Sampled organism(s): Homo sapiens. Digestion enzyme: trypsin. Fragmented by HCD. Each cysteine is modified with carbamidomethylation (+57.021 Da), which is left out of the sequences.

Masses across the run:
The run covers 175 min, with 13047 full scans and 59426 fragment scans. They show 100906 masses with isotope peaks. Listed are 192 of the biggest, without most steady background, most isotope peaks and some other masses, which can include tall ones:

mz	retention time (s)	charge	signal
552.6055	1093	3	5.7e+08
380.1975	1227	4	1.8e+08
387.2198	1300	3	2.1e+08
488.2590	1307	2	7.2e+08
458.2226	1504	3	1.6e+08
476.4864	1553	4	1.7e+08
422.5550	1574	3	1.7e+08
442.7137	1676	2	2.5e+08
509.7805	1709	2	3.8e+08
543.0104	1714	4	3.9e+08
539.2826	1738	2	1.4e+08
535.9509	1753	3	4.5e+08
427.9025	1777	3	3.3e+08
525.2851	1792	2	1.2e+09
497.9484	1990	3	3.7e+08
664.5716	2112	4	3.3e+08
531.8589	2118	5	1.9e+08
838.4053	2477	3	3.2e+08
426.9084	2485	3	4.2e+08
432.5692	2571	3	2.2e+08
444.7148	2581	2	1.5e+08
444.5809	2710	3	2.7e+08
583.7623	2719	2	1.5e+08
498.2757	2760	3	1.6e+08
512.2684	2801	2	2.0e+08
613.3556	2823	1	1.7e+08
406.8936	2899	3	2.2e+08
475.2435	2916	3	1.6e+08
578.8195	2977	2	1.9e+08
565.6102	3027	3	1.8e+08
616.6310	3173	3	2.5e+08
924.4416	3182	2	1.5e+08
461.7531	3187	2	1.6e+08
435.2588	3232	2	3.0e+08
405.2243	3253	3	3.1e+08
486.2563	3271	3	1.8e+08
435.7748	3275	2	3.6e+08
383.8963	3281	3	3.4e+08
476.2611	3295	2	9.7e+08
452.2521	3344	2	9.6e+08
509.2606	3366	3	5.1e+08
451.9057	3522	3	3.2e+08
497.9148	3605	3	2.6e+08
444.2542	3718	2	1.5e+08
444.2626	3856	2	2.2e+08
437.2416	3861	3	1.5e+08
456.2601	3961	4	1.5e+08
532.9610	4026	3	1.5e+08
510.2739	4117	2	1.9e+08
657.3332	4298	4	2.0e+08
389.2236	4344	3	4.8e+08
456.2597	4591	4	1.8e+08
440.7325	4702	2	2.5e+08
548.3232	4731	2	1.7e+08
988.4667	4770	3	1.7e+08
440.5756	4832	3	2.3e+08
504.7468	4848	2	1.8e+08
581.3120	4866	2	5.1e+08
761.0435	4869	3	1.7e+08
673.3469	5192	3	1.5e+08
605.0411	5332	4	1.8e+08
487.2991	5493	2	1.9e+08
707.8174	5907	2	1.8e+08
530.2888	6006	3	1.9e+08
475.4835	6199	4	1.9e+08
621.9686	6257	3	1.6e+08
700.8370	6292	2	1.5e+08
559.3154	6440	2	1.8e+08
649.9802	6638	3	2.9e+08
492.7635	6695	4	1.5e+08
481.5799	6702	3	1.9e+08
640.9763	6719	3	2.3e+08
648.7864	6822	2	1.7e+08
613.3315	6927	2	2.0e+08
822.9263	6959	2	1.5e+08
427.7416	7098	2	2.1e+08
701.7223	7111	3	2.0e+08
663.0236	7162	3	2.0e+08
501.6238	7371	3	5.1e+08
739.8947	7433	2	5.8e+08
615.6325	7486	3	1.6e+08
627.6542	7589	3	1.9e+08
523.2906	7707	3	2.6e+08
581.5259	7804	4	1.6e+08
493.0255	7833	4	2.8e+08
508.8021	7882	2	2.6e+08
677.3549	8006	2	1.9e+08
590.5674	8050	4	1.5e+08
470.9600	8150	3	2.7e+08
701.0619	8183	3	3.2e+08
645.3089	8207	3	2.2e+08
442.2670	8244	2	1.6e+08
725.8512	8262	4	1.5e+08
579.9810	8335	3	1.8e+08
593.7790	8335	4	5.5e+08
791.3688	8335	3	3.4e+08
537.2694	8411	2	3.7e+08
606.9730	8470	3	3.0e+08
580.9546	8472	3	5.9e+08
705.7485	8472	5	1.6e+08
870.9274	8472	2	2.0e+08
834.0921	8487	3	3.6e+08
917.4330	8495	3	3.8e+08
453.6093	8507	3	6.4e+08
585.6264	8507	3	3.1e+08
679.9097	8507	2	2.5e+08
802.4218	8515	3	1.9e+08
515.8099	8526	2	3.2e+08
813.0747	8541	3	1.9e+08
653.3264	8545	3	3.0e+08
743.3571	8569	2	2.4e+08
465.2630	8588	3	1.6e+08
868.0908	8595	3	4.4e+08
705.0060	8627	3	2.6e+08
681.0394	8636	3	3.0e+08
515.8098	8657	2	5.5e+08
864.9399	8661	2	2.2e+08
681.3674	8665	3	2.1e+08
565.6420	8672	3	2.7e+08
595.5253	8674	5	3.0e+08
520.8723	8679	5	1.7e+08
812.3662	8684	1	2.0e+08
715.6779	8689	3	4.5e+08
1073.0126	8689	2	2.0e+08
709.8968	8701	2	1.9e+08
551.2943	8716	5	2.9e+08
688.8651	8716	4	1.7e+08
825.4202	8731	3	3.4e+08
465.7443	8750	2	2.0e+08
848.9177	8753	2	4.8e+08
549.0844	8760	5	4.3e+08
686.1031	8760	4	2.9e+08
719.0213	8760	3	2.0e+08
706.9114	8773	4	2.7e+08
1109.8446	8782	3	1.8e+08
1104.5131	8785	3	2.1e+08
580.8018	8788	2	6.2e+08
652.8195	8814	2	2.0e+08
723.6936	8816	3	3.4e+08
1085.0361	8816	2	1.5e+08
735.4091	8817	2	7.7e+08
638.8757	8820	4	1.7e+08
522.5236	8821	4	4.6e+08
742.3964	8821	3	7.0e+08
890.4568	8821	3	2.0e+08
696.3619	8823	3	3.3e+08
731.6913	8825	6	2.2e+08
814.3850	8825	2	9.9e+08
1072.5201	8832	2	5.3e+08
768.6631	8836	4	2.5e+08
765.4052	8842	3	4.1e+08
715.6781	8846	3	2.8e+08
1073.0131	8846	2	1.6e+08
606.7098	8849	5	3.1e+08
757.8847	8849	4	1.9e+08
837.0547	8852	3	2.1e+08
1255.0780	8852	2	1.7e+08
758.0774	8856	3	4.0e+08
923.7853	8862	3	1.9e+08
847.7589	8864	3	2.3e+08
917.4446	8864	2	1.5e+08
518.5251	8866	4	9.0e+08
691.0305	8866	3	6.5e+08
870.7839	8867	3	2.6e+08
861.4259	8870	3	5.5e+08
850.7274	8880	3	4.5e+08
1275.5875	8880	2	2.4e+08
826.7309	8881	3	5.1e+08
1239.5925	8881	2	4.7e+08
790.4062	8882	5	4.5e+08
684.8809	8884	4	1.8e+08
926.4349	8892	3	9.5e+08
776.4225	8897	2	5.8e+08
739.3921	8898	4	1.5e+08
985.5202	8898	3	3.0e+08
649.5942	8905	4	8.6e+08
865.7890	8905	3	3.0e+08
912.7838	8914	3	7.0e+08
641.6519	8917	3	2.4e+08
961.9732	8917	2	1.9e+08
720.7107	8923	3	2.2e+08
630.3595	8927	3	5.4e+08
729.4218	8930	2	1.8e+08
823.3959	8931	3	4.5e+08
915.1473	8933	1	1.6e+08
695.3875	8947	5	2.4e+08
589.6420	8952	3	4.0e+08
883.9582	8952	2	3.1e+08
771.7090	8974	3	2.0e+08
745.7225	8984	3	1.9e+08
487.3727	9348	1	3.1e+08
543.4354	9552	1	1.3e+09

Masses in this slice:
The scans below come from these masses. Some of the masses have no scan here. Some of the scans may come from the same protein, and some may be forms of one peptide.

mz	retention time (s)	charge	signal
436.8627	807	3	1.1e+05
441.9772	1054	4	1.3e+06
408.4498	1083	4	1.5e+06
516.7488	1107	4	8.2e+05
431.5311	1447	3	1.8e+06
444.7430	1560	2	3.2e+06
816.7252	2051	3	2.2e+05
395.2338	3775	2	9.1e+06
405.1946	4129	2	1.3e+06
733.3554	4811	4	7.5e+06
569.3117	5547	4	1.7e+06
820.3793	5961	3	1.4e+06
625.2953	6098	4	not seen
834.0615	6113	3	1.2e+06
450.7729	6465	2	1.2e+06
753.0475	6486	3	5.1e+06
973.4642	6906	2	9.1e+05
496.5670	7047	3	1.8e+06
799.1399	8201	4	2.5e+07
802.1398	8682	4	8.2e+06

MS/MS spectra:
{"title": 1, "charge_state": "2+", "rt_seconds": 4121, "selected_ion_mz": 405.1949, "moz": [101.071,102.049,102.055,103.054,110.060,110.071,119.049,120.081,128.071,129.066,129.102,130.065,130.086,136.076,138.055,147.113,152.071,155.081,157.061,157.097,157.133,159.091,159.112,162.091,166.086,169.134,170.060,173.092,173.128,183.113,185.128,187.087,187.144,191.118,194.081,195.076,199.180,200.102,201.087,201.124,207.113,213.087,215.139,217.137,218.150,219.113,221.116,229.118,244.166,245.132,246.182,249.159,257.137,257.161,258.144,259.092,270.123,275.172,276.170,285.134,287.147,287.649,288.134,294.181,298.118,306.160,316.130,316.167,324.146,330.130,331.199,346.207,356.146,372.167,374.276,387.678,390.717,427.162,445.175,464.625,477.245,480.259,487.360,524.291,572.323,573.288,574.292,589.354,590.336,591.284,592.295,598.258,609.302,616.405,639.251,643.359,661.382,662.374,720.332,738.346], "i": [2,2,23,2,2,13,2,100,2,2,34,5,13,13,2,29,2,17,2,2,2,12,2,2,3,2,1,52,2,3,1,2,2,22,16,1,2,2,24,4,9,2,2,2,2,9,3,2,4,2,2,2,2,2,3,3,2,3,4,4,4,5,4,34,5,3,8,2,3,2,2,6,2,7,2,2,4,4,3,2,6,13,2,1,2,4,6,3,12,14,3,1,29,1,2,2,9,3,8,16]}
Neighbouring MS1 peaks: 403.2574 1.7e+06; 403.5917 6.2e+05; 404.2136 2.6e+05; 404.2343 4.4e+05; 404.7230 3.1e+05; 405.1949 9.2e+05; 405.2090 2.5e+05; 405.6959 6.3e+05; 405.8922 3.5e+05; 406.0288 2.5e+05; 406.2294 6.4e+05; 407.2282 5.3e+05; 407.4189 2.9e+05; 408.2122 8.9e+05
Peak identities: 147.113 (y_1 +K) | 244.166 (y_2 +P) | 331.199 (y_3 +S) | 591.284 (y_5 +ME) | 738.346 (y_6 +F) | 219.113 (b_2 +AF) | 129.102 (y_1-H2O) | 130.086 (y_1-NH3) | 720.332 (y_6-H2O) | 191.118 (a_2) | 445.175 (int. MESP) | 102.055 (E immonium) | 120.081 (F immonium)
Sequence: AFMESPK (0.95)
Source protein: Proliferation marker protein Ki-67 (MKI67, P46013)

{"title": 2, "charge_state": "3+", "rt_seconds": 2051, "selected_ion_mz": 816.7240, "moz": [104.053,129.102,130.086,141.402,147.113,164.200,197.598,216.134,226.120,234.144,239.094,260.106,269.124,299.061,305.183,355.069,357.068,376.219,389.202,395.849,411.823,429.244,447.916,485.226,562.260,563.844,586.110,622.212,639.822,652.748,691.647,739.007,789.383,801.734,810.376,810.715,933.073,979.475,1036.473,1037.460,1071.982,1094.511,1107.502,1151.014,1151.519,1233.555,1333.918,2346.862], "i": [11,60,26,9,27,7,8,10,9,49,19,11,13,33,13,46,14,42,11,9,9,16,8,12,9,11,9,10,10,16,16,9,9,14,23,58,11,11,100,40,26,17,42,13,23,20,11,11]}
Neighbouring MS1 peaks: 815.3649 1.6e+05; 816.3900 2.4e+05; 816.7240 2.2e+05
Peak identities: 147.113 (y_1 +K) | 234.144 (y_2 +S) | 305.183 (y_3 +A) | 376.219 (y_4 +A) | 1094.511 (y_18++) | 260.106 (b_2 +MQ) | 1036.473 (b_16++) | 1071.982 (b_17++ +A) | 1107.502 (b_18++ +A) | 1151.014 (b_19++ +S) | 129.102 (y_1-H2O) | 130.086 (y_1-NH3) | 216.134 (y_2-H2O) | 810.376 (p-H2O+++) | 810.715 (p-NH3+++) | 104.053 (M immonium) | 1151.519 (b_19++ 13C)
Sequence: MQEQLERNRQCQQNLDAASK via the M+1 peak (0.90)
Source protein: Mitotic spindle assembly checkpoint protein MAD1 (MAD1L1, Q9Y6D9)

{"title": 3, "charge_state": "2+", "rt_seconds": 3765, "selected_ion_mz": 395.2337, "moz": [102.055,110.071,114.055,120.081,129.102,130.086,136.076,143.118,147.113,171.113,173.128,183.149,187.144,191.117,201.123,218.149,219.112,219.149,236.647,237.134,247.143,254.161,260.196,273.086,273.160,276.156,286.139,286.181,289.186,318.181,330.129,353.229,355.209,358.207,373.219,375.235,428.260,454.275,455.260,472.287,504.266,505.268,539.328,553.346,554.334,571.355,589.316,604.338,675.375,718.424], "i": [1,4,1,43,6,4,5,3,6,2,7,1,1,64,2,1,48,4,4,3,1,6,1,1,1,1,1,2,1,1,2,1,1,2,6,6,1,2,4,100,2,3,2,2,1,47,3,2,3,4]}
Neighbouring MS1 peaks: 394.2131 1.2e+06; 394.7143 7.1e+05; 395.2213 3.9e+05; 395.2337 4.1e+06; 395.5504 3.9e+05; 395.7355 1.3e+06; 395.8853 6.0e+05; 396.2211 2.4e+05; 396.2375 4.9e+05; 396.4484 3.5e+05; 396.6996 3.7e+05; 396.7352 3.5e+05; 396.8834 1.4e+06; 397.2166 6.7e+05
Peak identities: 147.113 (y_1 +K) | 218.149 (y_2 +A) | 571.355 (y_5 +KQP) | 286.181 (y_5++) | 718.424 (y_6 +F) | 219.112 (b_2 +AF) | 129.102 (y_1-H2O) | 130.086 (y_1-NH3) | 201.123 (y_2-NH3) | 554.334 (y_5-NH3) | 191.117 (a_2) | 120.081 (F immonium)
Sequence: AFKQPAK (0.75)
Source protein: Proliferation marker protein Ki-67 (MKI67, P46013), if the peptide is right

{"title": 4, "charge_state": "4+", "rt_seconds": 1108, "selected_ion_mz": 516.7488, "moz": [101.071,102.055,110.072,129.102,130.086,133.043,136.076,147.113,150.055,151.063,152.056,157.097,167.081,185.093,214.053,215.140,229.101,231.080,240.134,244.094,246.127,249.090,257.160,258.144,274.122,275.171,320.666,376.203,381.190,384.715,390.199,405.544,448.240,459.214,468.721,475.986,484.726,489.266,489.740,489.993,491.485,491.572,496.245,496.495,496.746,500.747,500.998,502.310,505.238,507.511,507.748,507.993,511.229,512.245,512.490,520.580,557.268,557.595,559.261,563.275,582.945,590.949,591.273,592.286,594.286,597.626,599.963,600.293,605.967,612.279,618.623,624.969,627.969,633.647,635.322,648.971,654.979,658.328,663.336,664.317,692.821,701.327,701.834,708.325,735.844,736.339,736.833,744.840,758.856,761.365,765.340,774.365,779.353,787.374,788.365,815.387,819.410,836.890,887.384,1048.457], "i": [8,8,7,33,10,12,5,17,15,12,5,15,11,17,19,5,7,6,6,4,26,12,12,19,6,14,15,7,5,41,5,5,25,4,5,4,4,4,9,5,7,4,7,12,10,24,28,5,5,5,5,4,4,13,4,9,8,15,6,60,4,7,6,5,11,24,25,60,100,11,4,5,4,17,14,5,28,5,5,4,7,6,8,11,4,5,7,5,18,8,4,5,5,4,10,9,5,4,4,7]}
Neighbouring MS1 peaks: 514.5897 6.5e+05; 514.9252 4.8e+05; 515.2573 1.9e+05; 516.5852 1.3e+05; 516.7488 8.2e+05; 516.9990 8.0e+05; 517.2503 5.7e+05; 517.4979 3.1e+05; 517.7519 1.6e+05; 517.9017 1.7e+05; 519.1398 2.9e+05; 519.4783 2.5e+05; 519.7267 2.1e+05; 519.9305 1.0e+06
Peak identities: 147.113 (y_1 +K) | 275.171 (y_2 +Q) | 390.199 (y_3 +D) | 489.266 (y_4 +V) | 663.336 (y_6 +SS) | 468.721 (y_9++ +GSE) | 597.626 (y_16+++) | 635.322 (y_17+++ +L) | 274.122 (b_2 +CL) | 701.327 (b_12++) | 744.840 (b_13++ +S) | 788.365 (b_14++ +S) | 129.102 (y_1-H2O) | 130.086 (y_1-NH3) | 257.160 (y_2-H2O) | 258.144 (y_2-NH3) | 774.365 (y_7-H2O) | 836.890 (y_15-NH3++) | 692.821 (b_12-NH3++) | 735.844 (b_13-H2O++) | 736.339 (b_13-NH3++) | 779.353 (b_14-H2O++) | 133.043 (a_1) | 246.127 (a_2) | 512.245 (p-H2O++++) | 512.490 (p-NH3++++) | 101.071 (Q immonium) | 102.055 (E immonium) | 701.834 (b_12++ 13C)
Sequence: CLTPQRERSGSESSVDQK (0.99)
Source protein: Serine/arginine repetitive matrix protein 2 (SRRM2, Q9UQ35)

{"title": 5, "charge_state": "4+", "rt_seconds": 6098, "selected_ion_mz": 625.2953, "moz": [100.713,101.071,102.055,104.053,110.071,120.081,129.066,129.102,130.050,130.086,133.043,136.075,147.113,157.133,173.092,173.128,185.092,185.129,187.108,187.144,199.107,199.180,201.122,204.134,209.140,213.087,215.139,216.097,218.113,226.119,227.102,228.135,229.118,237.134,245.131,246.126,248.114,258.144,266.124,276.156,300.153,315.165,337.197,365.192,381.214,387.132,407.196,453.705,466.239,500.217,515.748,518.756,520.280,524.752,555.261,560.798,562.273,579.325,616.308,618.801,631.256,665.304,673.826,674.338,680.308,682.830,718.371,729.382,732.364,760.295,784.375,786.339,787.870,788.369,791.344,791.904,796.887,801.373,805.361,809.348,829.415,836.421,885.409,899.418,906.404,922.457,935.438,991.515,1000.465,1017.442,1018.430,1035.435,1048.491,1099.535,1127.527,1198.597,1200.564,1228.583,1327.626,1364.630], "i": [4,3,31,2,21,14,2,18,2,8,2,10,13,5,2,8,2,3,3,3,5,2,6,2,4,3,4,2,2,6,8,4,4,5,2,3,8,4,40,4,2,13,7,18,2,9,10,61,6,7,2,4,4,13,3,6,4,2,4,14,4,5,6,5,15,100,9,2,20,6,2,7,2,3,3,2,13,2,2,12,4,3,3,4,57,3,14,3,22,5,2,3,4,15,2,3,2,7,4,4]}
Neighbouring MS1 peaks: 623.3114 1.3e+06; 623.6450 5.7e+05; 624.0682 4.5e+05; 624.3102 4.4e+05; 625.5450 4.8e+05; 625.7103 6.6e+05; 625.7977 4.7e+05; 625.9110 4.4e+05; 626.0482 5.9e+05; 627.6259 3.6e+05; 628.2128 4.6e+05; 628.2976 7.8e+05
Peak identities: 147.113 (y_1 +K) | 276.156 (y_2 +E) | 407.196 (y_3 +M) | 520.280 (y_4 +I) | 680.308 (y_5 +C) | 809.348 (y_6 +E) | 906.404 (y_7 +P) | 453.705 (y_7++) | 1035.435 (y_8 +E) | 129.066 (b_2 +GA) | 266.124 (b_3 +H) | 365.192 (b_4 +V) | 466.239 (b_5 +T) | 579.325 (b_6 +I) | 560.798 (b_11++) | 682.830 (b_13++ +ED) | 732.364 (b_14++ +V) | 796.887 (b_15++ +E) | 129.102 (y_1-H2O) | 130.086 (y_1-NH3) | 258.144 (y_2-H2O) | 791.344 (y_6-H2O) | 1017.442 (y_8-H2O) | 1018.430 (y_8-NH3) | 248.114 (b_3-H2O) | 616.308 (b_12-H2O++) | 673.826 (b_13-H2O++) | 787.870 (b_15-H2O++) | 788.369 (b_15-NH3++) | 101.071 (a_2) | 337.197 (a_4) | 173.128 (int. VT-CO) | 187.144 (int. TI-CO) | 199.107 (int. EP-CO) | 201.122 (int. VT) | 209.140 (int. HV-CO) | 215.139 (int. TI) | 227.102 (int. EP) | 228.135 (int. IN) | 229.118 (int. VE) | 237.134 (int. HV) | 245.131 (int. IM) | 387.132 (int. PEC) | 500.217 (int. PECI) | 631.256 (int. PECIM) | 760.295 (int. PECIME) | 102.055 (E immonium) | 104.053 (M immonium) | 110.071 (H immonium) | 133.043 (C(cam) immonium)
Sequence: GAHVTINARAEEDVEPECIMEK (0.99)
Source protein: Drebrin-like protein (DBNL, Q9UJU6)

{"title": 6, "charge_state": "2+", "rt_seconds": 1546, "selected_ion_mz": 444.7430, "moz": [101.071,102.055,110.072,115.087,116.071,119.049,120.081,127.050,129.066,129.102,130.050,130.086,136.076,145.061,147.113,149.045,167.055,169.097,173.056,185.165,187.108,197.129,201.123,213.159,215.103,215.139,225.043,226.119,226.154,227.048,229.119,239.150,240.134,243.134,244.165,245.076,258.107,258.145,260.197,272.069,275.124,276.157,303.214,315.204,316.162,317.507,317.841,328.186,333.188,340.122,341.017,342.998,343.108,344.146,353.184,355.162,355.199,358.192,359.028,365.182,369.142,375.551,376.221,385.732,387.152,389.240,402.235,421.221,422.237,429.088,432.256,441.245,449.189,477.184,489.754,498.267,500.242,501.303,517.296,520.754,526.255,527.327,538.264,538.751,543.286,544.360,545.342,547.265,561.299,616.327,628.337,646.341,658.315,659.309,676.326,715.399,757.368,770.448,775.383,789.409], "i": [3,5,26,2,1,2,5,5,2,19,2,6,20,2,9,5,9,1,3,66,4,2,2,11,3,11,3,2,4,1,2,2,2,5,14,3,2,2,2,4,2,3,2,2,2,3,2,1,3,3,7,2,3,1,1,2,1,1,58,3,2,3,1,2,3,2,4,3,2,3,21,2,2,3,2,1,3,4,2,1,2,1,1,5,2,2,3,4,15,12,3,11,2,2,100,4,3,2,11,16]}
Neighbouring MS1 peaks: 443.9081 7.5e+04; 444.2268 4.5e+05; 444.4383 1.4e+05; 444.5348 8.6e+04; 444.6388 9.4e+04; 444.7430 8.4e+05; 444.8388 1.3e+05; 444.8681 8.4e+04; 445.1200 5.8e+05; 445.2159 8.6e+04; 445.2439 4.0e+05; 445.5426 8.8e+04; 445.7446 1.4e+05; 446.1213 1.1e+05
Peak identities: 147.113 (y_1 +K) | 276.157 (y_2 +E) | 432.256 (y_3 +R) | 561.299 (y_4 +E) | 676.326 (y_5 +D) | 213.159 (b_2 +IV) | 328.186 (b_3 +D) | 129.102 (y_1-H2O) | 130.086 (y_1-NH3) | 258.145 (y_2-H2O) | 543.286 (y_4-H2O) | 658.315 (y_5-H2O) | 185.165 (a_2) | 344.146 (int. VDE) | 102.055 (E immonium)
Sequence: IVDEREK (0.99)
Source protein: NADH dehydrogenase (ubiquinone) complex I, assembly factor 6 (NDUFAF6, Q330K2)
Likely interfering peptide: LEEQLEK [z=2] - 243.134 (b_2) | 389.240 (y_3) | 517.296 (y_4) | 646.341 (y_5) | 775.383 (y_6)

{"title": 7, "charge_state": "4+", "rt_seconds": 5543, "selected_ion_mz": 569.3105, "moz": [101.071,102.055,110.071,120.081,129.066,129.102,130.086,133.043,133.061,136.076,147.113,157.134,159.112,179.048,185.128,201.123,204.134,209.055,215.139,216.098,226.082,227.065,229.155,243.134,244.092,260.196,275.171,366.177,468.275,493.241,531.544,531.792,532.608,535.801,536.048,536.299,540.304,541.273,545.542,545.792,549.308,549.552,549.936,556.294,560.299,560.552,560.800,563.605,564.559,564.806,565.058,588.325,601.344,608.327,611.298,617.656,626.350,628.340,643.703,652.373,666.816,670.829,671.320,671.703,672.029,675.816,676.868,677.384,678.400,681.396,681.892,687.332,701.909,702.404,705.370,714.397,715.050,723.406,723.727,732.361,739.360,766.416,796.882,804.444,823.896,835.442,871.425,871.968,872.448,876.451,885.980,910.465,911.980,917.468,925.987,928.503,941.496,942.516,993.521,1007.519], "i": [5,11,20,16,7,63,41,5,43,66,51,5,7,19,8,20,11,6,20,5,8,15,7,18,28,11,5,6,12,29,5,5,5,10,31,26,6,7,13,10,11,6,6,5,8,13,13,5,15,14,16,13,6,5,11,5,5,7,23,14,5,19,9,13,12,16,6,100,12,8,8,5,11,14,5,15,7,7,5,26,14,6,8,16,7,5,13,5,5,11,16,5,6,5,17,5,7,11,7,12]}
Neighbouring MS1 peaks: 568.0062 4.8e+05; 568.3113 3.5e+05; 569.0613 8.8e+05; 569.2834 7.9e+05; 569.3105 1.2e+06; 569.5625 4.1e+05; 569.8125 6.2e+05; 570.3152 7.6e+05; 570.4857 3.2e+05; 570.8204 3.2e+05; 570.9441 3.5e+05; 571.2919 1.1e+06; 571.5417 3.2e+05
Peak identities: 147.113 (y_1 +K) | 260.196 (y_2 +I) | 588.325 (y_10++) | 652.373 (y_11++ +K) | 701.909 (y_12++ +V) | 468.275 (y_12+++) | 766.416 (y_13++ +E) | 643.703 (y_16+++ +QRL) | 677.384 (y_17+++ +T) | 540.304 (y_18++++ +Q) | 244.092 (b_2 +DQ) | 871.425 (b_7) | 532.608 (b_13+++) | 876.451 (b_15++ +VG) | 925.987 (b_16++ +V) | 617.656 (b_16+++) | 1007.519 (b_17++ +Y) | 129.102 (y_1-H2O) | 130.086 (y_1-NH3) | 226.082 (b_2-H2O) | 227.065 (b_2-NH3) | 611.298 (b_5-H2O) | 917.468 (b_16-NH3++) | 216.098 (a_2) | 564.559 (p-H2O++++) | 564.806 (p-NH3++++) | 101.071 (Q immonium) | 102.055 (E immonium) | 136.076 (Y immonium) | 565.058 (p-NH3++++ 13C)
Sequence: DQTQRLEVKERPDVGVYIK via the M+1 peak (0.99)
Source protein: Kinesin-like protein KIF3A (KIF3A, Q9Y496)

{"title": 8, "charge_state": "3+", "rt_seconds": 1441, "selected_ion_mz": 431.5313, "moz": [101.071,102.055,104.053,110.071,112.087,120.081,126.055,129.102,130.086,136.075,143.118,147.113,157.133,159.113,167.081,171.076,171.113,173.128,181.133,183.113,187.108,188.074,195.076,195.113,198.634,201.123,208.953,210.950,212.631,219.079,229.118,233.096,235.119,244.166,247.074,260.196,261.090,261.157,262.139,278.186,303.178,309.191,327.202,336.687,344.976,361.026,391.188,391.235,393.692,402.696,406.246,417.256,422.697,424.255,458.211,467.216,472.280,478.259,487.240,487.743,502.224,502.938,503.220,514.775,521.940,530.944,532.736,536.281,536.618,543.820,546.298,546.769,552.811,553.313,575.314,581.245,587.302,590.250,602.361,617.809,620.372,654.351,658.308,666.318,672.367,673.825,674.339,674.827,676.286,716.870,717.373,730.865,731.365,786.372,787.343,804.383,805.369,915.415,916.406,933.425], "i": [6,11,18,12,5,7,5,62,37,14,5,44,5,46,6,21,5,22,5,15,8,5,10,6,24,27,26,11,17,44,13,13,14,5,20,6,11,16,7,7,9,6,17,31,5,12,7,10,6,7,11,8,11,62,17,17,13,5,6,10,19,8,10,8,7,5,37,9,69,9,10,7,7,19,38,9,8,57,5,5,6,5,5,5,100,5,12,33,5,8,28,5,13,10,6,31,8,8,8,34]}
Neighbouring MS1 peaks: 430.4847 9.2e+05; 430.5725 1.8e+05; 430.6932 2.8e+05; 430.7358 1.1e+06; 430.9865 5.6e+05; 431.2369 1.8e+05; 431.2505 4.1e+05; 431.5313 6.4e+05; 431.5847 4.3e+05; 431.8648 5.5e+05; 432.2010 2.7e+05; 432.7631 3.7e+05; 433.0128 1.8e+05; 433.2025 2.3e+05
Peak identities: 147.113 (y_1 +K) | 261.157 (y_2 +N) | 417.256 (y_3 +R) | 546.298 (y_4 +E) | 804.383 (y_6 +EE) | 402.696 (y_6++) | 933.425 (y_7 +E) | 467.216 (y_7++) | 532.736 (y_8++ +M) | 590.250 (y_9++ +D) | 229.118 (b_2 +LD) | 129.102 (y_1-H2O) | 130.086 (y_1-NH3) | 658.308 (y_5-NH3) | 786.372 (y_6-H2O) | 393.692 (y_6-H2O++) | 915.415 (y_7-H2O) | 916.406 (y_7-NH3) | 458.211 (y_7-H2O++) | 581.245 (y_9-H2O++) | 201.123 (a_2) | 102.055 (E immonium) | 104.053 (M immonium) | 112.087 (R-NH3 immonium)
Sequence: LDMEEEERNK (0.99)
Source protein: Kinesin-like protein KIF3A (KIF3A, Q9Y496)

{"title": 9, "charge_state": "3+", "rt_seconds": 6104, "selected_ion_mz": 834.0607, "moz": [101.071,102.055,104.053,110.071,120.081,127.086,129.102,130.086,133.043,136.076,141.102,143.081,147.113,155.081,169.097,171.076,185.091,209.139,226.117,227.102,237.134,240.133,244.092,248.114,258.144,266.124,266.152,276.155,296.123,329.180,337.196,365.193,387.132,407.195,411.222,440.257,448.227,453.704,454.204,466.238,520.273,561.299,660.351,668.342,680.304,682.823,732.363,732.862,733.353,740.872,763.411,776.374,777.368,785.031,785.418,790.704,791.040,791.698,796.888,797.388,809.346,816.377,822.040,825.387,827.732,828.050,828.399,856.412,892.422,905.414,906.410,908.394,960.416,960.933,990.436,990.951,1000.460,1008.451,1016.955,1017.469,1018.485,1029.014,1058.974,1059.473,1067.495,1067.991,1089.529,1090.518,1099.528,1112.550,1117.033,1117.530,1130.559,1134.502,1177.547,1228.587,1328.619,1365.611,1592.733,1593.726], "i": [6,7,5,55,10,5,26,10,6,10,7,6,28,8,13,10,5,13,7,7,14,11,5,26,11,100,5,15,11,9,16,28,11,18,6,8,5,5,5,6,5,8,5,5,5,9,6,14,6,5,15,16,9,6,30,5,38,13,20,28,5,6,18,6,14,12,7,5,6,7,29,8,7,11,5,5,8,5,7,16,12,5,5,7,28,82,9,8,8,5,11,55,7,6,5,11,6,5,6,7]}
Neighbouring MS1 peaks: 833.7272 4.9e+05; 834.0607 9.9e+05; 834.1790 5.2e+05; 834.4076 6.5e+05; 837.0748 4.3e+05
Peak identities: 147.113 (y_1 +K) | 276.155 (y_2 +E) | 407.195 (y_3 +M) | 520.273 (y_4 +I) | 680.304 (y_5 +C) | 809.346 (y_6 +E) | 906.410 (y_7 +P) | 453.704 (y_7++) | 1134.502 (y_9 +VE) | 960.416 (y_16++) | 1016.955 (y_17++ +I) | 1067.495 (y_18++ +T) | 1117.033 (y_19++ +V) | 790.704 (y_20+++ +H) | 266.124 (b_3 +GAH) | 365.193 (b_4 +V) | 466.238 (b_5 +T) | 682.823 (b_13++) | 732.363 (b_14++ +V) | 796.888 (b_15++ +E) | 129.102 (y_1-H2O) | 130.086 (y_1-NH3) | 258.144 (y_2-H2O) | 1008.451 (y_17-NH3++) | 1058.974 (y_18-NH3++) | 248.114 (b_3-H2O) | 448.227 (b_5-H2O) | 101.071 (a_2) | 337.196 (a_4) | 827.732 (p-NH3+++) | 329.180 (int. TIN) | 387.132 (int. PEC) | 102.055 (E immonium) | 104.053 (M immonium) | 110.071 (H immonium) | 133.043 (C(cam) immonium) | 454.204 (y_7++ 13C) | 732.862 (b_14++ 13C) | 791.040 (y_20+++ 13C) | 797.388 (b_15++ 13C) | 1059.473 (y_18-NH3++ 13C) | 1067.991 (y_18++ 13C) | 1117.530 (y_19++ 13C)
Sequence: GAHVTINARAEEDVEPECIMEK via the M+2 peak (0.99)
Source protein: Drebrin-like protein (DBNL, Q9UJU6)

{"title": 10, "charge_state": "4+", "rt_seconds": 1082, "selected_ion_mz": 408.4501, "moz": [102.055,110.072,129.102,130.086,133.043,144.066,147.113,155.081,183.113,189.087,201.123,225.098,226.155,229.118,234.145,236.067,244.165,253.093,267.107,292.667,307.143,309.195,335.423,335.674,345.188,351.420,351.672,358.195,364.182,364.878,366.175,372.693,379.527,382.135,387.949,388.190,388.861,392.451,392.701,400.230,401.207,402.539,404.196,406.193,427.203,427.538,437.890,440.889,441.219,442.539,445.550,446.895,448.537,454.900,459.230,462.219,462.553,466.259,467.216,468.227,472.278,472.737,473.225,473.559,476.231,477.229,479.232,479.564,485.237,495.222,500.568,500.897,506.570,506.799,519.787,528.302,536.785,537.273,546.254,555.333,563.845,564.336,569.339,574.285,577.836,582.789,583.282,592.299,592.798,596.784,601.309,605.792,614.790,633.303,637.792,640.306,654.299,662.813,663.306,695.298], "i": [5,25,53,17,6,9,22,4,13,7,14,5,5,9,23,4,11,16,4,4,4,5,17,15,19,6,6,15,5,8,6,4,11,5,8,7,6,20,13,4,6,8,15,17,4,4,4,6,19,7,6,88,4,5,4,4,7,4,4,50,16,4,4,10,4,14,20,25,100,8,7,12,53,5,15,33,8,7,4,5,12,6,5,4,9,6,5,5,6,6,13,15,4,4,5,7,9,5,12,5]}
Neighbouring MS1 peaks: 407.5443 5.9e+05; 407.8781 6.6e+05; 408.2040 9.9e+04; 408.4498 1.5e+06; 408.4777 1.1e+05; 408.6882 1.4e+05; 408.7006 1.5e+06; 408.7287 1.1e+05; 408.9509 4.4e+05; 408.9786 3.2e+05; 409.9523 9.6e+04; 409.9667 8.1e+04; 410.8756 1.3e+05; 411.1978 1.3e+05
Peak identities: 147.113 (y_1 +K) | 307.143 (y_2 +C) | 379.527 (y_9+++) | 633.303 (y_10++ +E) | 468.227 (y_11+++ +H) | 351.420 (y_11++++) | 506.570 (y_12+++ +D) | 229.118 (b_2 +LD) | 366.175 (b_3 +H) | 495.222 (b_4 +E) | 129.102 (y_1-H2O) | 130.086 (y_1-NH3) | 351.672 (y_6-H2O++) | 601.309 (y_10-CH4SO++) | 201.123 (a_2) | 392.451 (p-CH4SO++++) | 404.196 (p-NH3++++) | 382.135 (int. DHE) | 102.055 (E immonium) | 110.072 (H immonium) | 133.043 (C(cam) immonium) | 392.701 (p-CH4SO++++ 13C)
Sequence: LDHEIRM(+15.99)REGACK (0.98)
Source protein: Rhotekin (RTKN, Q9BST9)

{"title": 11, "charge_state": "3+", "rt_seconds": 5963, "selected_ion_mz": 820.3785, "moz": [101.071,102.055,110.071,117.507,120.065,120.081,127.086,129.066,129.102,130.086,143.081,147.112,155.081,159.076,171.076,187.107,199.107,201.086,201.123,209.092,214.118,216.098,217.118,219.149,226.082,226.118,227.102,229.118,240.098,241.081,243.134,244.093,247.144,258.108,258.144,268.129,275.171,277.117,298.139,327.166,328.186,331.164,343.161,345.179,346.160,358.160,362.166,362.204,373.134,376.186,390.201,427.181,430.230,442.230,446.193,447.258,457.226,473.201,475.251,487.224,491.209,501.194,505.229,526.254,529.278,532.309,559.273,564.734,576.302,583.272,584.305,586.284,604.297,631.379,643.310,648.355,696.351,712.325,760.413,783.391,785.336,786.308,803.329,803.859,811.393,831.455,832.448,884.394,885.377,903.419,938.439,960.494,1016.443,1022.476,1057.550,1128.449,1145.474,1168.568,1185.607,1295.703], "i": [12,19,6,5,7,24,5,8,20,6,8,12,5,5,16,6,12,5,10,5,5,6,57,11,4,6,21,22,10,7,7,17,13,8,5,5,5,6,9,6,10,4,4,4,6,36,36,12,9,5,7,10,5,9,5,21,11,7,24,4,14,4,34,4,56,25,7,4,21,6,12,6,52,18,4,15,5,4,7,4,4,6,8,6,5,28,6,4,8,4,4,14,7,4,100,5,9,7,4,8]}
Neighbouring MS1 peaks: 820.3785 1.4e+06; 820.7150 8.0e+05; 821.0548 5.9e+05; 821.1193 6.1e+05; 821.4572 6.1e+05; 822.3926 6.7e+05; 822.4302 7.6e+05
Peak identities: 147.112 (y_1 +K) | 275.171 (y_2 +Q) | 362.204 (y_3 +S) | 532.309 (y_5 +GI) | 631.379 (y_6 +V) | 760.413 (y_7 +E) | 831.455 (y_8 +A) | 960.494 (y_9 +E) | 1057.550 (y_10 +P) | 529.278 (y_10++) | 1185.607 (y_11 +Q) | 229.118 (b_2 +LD) | 328.186 (b_3 +V) | 442.230 (b_4 +N) | 643.310 (b_6 +SN) | 803.329 (b_7 +C) | 1016.443 (b_9 +VN) | 1145.474 (b_10 +E) | 129.102 (y_1-H2O) | 130.086 (y_1-NH3) | 258.144 (y_2-NH3) | 345.179 (y_3-NH3) | 1168.568 (y_11-NH3) | 584.305 (y_11-H2O++) | 786.308 (b_7-NH3) | 884.394 (b_8-H2O) | 885.377 (b_8-NH3) | 1128.449 (b_10-NH3) | 201.123 (a_2) | 298.139 (int. PEA) | 343.161 (int. VNE) | 373.134 (int. NEE) | 427.181 (int. PEAE) | 501.194 (int. NEEQ) | 583.272 (int. PEAEVG) | 101.071 (Q immonium) | 102.055 (E immonium)
Sequence: LDVNSNCVNEEQPEAEVGISQK (0.99)
Source protein: Ankyrin repeat and MYND domain-containing protein 2 (ANKMY2, Q8IV38)

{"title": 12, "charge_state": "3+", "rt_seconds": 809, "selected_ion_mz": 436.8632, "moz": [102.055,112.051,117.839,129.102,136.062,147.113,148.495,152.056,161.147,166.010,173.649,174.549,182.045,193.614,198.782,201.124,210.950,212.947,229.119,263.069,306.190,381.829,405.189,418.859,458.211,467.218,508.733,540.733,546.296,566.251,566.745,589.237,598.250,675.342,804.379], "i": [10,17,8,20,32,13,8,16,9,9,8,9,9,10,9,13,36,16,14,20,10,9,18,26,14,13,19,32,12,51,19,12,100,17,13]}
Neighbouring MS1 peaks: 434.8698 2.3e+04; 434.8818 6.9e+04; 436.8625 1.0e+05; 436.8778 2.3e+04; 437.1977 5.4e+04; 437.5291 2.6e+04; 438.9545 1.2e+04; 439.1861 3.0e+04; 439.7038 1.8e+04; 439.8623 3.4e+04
Compared with scan 8, the neutral mass is about 16.00 Da heavier. The peaks in common include that scan's b_2, y_1, y_4, y_6 and y_7++. Shifted by that mass, divided by the ion's charge: scan 8's y_8++ to 540.733, y_9++ to 598.250.
Peak identities: 147.113 (y_1 +K) | 546.296 (y_4 +ERN) | 675.342 (y_5 +E) | 804.379 (y_6 +E) | 467.218 (y_7++ +E) | 540.733 (y_8++ +M(+15.99)) | 598.250 (y_9++ +D) | 229.119 (b_2 +LD) | 129.102 (y_1-H2O) | 458.211 (y_7-H2O++) | 508.733 (y_8-CH4SO++) | 566.251 (y_9-CH4SO++) | 589.237 (y_9-H2O++) | 201.124 (a_2) | 102.055 (E immonium)
Sequence: LDM(+15.99)EEEERNK (0.99)
Source protein: Kinesin-like protein KIF3A (KIF3A, Q9Y496)

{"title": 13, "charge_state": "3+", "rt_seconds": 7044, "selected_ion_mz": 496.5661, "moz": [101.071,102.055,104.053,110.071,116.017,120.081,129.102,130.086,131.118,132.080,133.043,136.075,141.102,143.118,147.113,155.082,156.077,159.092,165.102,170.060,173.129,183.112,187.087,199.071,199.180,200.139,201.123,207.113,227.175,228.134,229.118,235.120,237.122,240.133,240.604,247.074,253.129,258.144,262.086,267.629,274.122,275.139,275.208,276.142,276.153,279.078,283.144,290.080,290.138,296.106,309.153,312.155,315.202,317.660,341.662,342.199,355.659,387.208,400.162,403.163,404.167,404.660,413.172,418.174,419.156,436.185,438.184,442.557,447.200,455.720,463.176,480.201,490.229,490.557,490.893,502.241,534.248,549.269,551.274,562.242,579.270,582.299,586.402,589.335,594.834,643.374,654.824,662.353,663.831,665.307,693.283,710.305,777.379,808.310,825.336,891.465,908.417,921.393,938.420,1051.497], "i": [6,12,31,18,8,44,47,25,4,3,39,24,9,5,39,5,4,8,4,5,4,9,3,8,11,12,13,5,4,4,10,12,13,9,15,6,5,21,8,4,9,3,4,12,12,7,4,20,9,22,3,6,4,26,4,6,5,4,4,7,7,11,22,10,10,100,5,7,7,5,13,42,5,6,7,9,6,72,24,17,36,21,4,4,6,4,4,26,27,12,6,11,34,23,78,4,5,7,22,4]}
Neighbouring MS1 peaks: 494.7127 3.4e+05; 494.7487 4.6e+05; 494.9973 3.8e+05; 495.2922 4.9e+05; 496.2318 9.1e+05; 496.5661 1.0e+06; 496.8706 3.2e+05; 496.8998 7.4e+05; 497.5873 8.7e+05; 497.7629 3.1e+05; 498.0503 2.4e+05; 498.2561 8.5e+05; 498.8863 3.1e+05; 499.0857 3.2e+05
Peak identities: 147.113 (y_1 +K) | 276.153 (y_2 +E) | 436.185 (y_3 +C) | 549.269 (y_4 +I) | 275.139 (y_4++) | 662.353 (y_5 +L) | 777.379 (y_6 +D) | 908.417 (y_7 +M) | 582.299 (y_9++ +RV) | 663.831 (y_10++ +Y) | 480.201 (b_3 +CYR) | 240.604 (b_3++) | 579.270 (b_4 +V) | 290.138 (b_4++) | 710.305 (b_5 +M) | 355.659 (b_5++) | 825.336 (b_6 +D) | 413.172 (b_6++) | 938.420 (b_7 +L) | 1051.497 (b_8 +I) | 129.102 (y_1-H2O) | 130.086 (y_1-NH3) | 258.144 (y_2-H2O) | 418.174 (y_3-H2O) | 419.156 (y_3-NH3) | 654.824 (y_10-H2O++) | 463.176 (b_3-NH3) | 562.242 (b_4-NH3) | 693.283 (b_5-NH3) | 808.310 (b_6-NH3) | 404.167 (b_6-H2O++) | 404.660 (b_6-NH3++) | 921.393 (b_7-NH3) | 133.043 (a_1) | 296.106 (a_2) | 551.274 (a_4) | 490.229 (p-H2O+++) | 490.557 (p-NH3+++) | 199.180 (int. LI-CO) | 201.123 (int. DL-CO) | 227.175 (int. LI) | 229.118 (int. DL) | 247.074 (int. MD) | 262.086 (int. CE-CO) | 274.122 (int. IC) | 290.080 (int. CE) | 342.199 (int. DLI) | 387.208 (int. LIC) | 403.163 (int. ICE) | 502.241 (int. RVMD) | 102.055 (E immonium) | 104.053 (M immonium) | 136.075 (Y immonium) | 490.893 (p-NH3+++ 13C)
Sequence: CYRVMDLICEK via the M+1 peak (0.99)
Source protein: Ankyrin repeat and MYND domain-containing protein 2 (ANKMY2, Q8IV38)

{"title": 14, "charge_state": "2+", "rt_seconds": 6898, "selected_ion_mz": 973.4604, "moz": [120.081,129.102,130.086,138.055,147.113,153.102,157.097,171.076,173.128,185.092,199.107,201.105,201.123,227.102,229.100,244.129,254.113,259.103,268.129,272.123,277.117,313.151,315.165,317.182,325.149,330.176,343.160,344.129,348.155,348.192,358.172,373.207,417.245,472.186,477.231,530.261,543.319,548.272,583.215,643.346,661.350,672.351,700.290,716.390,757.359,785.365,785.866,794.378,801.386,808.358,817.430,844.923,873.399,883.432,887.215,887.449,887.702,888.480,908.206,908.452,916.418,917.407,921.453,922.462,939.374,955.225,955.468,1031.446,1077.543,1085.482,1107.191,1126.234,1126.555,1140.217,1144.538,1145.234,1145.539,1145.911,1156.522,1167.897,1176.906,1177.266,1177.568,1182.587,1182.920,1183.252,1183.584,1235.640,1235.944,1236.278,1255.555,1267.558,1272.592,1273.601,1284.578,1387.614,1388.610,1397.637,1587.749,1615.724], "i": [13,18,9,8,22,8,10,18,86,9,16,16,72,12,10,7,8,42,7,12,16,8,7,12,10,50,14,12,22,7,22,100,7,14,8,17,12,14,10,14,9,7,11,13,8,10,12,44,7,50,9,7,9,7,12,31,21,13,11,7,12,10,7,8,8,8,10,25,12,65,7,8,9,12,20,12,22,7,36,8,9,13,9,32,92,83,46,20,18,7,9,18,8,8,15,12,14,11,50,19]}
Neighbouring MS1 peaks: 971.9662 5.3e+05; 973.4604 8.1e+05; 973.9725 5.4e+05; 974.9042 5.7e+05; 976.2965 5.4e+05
Peak identities: 147.113 (y_1 +K) | 757.359 (y_6) | 917.407 (y_7 +C) | 1085.482 (y_9 +PA) | 1156.522 (y_10 +A) | 873.399 (y_15++) | 201.123 (b_2 +TV) | 348.192 (b_3 +F) | 477.231 (b_4 +E) | 548.272 (b_5 +A) | 661.350 (b_6 +L) | 785.365 (b_14++) | 129.102 (y_1-H2O) | 130.086 (y_1-NH3) | 1267.558 (y_11-H2O) | 330.176 (b_3-H2O) | 530.261 (b_5-H2O) | 643.346 (b_6-H2O) | 173.128 (a_2) | 348.155 (int. FEA) | 120.081 (F immonium) | 785.866 (b_14++ 13C)
Sequence: TVFEALQ(+0.98)APACHENMVK (0.50); else TVFEALQAPACHENMVK via the M+1 peak (0.45)
Deamidation and a 13C precursor both add about 1 Da.
Source protein: AP-2 complex subunit alpha-1 (AP2A1, O95782)

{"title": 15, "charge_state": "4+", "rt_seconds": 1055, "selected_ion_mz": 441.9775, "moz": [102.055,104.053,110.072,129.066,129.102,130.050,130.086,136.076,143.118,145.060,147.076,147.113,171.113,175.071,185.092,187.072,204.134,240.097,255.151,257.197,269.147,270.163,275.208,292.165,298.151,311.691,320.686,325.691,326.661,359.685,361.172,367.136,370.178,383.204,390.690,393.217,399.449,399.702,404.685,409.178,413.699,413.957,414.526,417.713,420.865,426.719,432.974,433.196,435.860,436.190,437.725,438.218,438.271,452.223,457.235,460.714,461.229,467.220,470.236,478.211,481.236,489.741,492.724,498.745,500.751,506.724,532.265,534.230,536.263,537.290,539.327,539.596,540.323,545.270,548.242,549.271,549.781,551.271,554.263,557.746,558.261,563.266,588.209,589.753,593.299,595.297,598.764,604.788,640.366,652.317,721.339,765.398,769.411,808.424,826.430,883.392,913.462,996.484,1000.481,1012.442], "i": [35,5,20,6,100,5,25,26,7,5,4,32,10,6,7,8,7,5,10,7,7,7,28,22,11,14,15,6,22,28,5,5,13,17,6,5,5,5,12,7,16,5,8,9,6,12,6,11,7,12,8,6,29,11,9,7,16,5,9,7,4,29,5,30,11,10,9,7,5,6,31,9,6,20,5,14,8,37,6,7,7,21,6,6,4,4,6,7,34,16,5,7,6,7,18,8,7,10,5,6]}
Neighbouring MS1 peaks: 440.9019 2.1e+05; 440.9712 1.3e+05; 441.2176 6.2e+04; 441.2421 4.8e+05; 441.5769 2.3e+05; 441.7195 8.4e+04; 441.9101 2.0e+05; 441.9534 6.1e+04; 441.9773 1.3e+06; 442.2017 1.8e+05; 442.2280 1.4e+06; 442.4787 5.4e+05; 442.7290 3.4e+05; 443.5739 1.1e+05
Peak identities: 147.113 (y_1 +K) | 275.208 (y_2 +K) | 438.271 (y_3 +Y) | 270.163 (y_4++ +T) | 640.366 (y_5 +T) | 320.686 (y_5++) | 769.411 (y_6 +E) | 826.430 (y_7 +G) | 913.462 (y_8 +S) | 457.235 (y_8++) | 500.751 (y_9++ +S) | 558.261 (y_10++ +D) | 532.265 (y_14+++) | 399.449 (y_14++++) | 551.271 (y_15+++ +G) | 171.113 (b_2 +IG) | 325.691 (b_6++) | 765.398 (b_7 +D) | 383.204 (b_7++) | 426.719 (b_8++ +S) | 470.236 (b_9++ +S) | 996.484 (b_10 +G) | 498.745 (b_10++) | 563.266 (b_11++ +E) | 129.102 (y_1-H2O) | 130.086 (y_1-NH3) | 257.197 (y_2-H2O) | 808.424 (y_7-H2O) | 417.713 (b_8-H2O++) | 461.229 (b_9-H2O++) | 489.741 (b_10-H2O++) | 554.263 (b_11-H2O++) | 604.788 (b_12-H2O++) | 143.118 (a_2) | 437.725 (p-NH3++++) | 145.060 (int. SG) | 147.076 (int. SS-CO) | 175.071 (int. SS) | 187.072 (int. GE) | 292.165 (int. YK) | 438.218 (int. GHRS) | 102.055 (E immonium) | 110.072 (H immonium) | 136.076 (Y immonium) | 399.702 (y_14++++ 13C)
Sequence: IGHRSVDSSGETTYKK (0.99)
Source protein: Phosphatidylinositol 4-phosphate 5-kinase type-1 alpha (PIP5K1A, Q99755)

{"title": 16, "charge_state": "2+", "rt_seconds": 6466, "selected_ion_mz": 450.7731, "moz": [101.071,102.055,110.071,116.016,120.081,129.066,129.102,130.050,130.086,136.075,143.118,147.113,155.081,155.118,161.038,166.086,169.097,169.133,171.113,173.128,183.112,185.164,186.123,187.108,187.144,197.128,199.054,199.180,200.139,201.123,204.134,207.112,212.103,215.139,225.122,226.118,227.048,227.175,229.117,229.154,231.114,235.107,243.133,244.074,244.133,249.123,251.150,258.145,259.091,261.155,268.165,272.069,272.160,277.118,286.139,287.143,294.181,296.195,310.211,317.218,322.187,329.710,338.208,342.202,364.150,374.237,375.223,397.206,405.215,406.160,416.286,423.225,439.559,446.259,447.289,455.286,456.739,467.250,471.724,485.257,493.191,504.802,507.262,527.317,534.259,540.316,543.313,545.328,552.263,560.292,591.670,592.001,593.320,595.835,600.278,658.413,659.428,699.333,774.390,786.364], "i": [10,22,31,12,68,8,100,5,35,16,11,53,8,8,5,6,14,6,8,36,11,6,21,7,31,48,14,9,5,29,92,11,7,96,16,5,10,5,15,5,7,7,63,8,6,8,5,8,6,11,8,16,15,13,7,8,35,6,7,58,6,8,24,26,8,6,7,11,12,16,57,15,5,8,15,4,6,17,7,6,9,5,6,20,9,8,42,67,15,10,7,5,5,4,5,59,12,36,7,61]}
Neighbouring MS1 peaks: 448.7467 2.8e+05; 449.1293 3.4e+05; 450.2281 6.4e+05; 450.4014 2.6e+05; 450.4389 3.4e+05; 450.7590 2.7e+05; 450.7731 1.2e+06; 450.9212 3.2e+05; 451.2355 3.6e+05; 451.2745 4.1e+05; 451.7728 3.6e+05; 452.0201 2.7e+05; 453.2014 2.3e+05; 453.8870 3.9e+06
Peak identities: 147.113 (y_1 +K) | 204.134 (y_2 +G) | 317.218 (y_3 +I) | 416.286 (y_4 +V) | 545.328 (y_5 +E) | 658.413 (y_6 +L) | 329.710 (y_6++) | 243.133 (b_2 +EL) | 485.257 (b_4 +LE) | 129.102 (y_1-H2O) | 130.086 (y_1-NH3) | 186.123 (y_2-H2O) | 187.108 (y_2-NH3) | 527.317 (y_5-H2O) | 225.122 (b_2-H2O) | 338.208 (b_3-H2O) | 467.250 (b_4-H2O) | 102.055 (a_1) | 215.139 (a_2) | 342.202 (int. LEV) | 455.286 (int. LLEV)
Sequence: ELLEVIGK (0.99)
Source protein: Ankyrin repeat and MYND domain-containing protein 2 (ANKMY2, Q8IV38)

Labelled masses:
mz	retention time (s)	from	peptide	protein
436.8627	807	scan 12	LDM(+15.99)EEEERNK	KIF3A
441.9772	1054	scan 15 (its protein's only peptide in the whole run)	IGHRSVDSSGETTYKK	PIP5K1A (rests on one peptide)
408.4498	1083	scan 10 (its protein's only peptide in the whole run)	LDHEIRM(+15.99)REGACK	RTKN (rests on one peptide)
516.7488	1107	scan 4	CLTPQRERSGSESSVDQK	SRRM2
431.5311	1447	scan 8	LDMEEEERNK	KIF3A
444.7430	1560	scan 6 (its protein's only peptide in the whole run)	IVDEREK	NDUFAF6 (rests on one peptide)
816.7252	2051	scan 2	MQEQLERNRQCQQNLDAASK via the M+1 peak	MAD1L1
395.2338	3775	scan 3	AFKQPAK (uncertain)	MKI67, if the peptide is right
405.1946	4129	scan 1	AFMESPK	MKI67
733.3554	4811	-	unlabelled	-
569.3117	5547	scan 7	DQTQRLEVKERPDVGVYIK via the M+1 peak	KIF3A
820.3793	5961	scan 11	LDVNSNCVNEEQPEAEVGISQK	ANKMY2
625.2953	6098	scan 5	GAHVTINARAEEDVEPECIMEK	DBNL
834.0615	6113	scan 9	GAHVTINARAEEDVEPECIMEK via the M+2 peak	DBNL
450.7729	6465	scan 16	ELLEVIGK	ANKMY2
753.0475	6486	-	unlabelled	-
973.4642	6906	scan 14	TVFEALQ(+0.98)APACHENMVK (uncertain)	AP2A1
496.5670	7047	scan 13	CYRVMDLICEK via the M+1 peak	ANKMY2
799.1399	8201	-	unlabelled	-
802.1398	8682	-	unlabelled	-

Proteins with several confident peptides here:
- Scans 7, 8 and 12: 2 peptides of Kinesin-like protein KIF3A (KIF3A, Q9Y496). These scans cover residues 164-182 and 437-446 of its 699 residues.
- Scans 11, 13 and 16: 3 peptides of Ankyrin repeat and MYND domain-containing protein 2 (ANKMY2, Q8IV38). These scans cover residues 15-22, 197-207 and 384-405 of its 441 residues.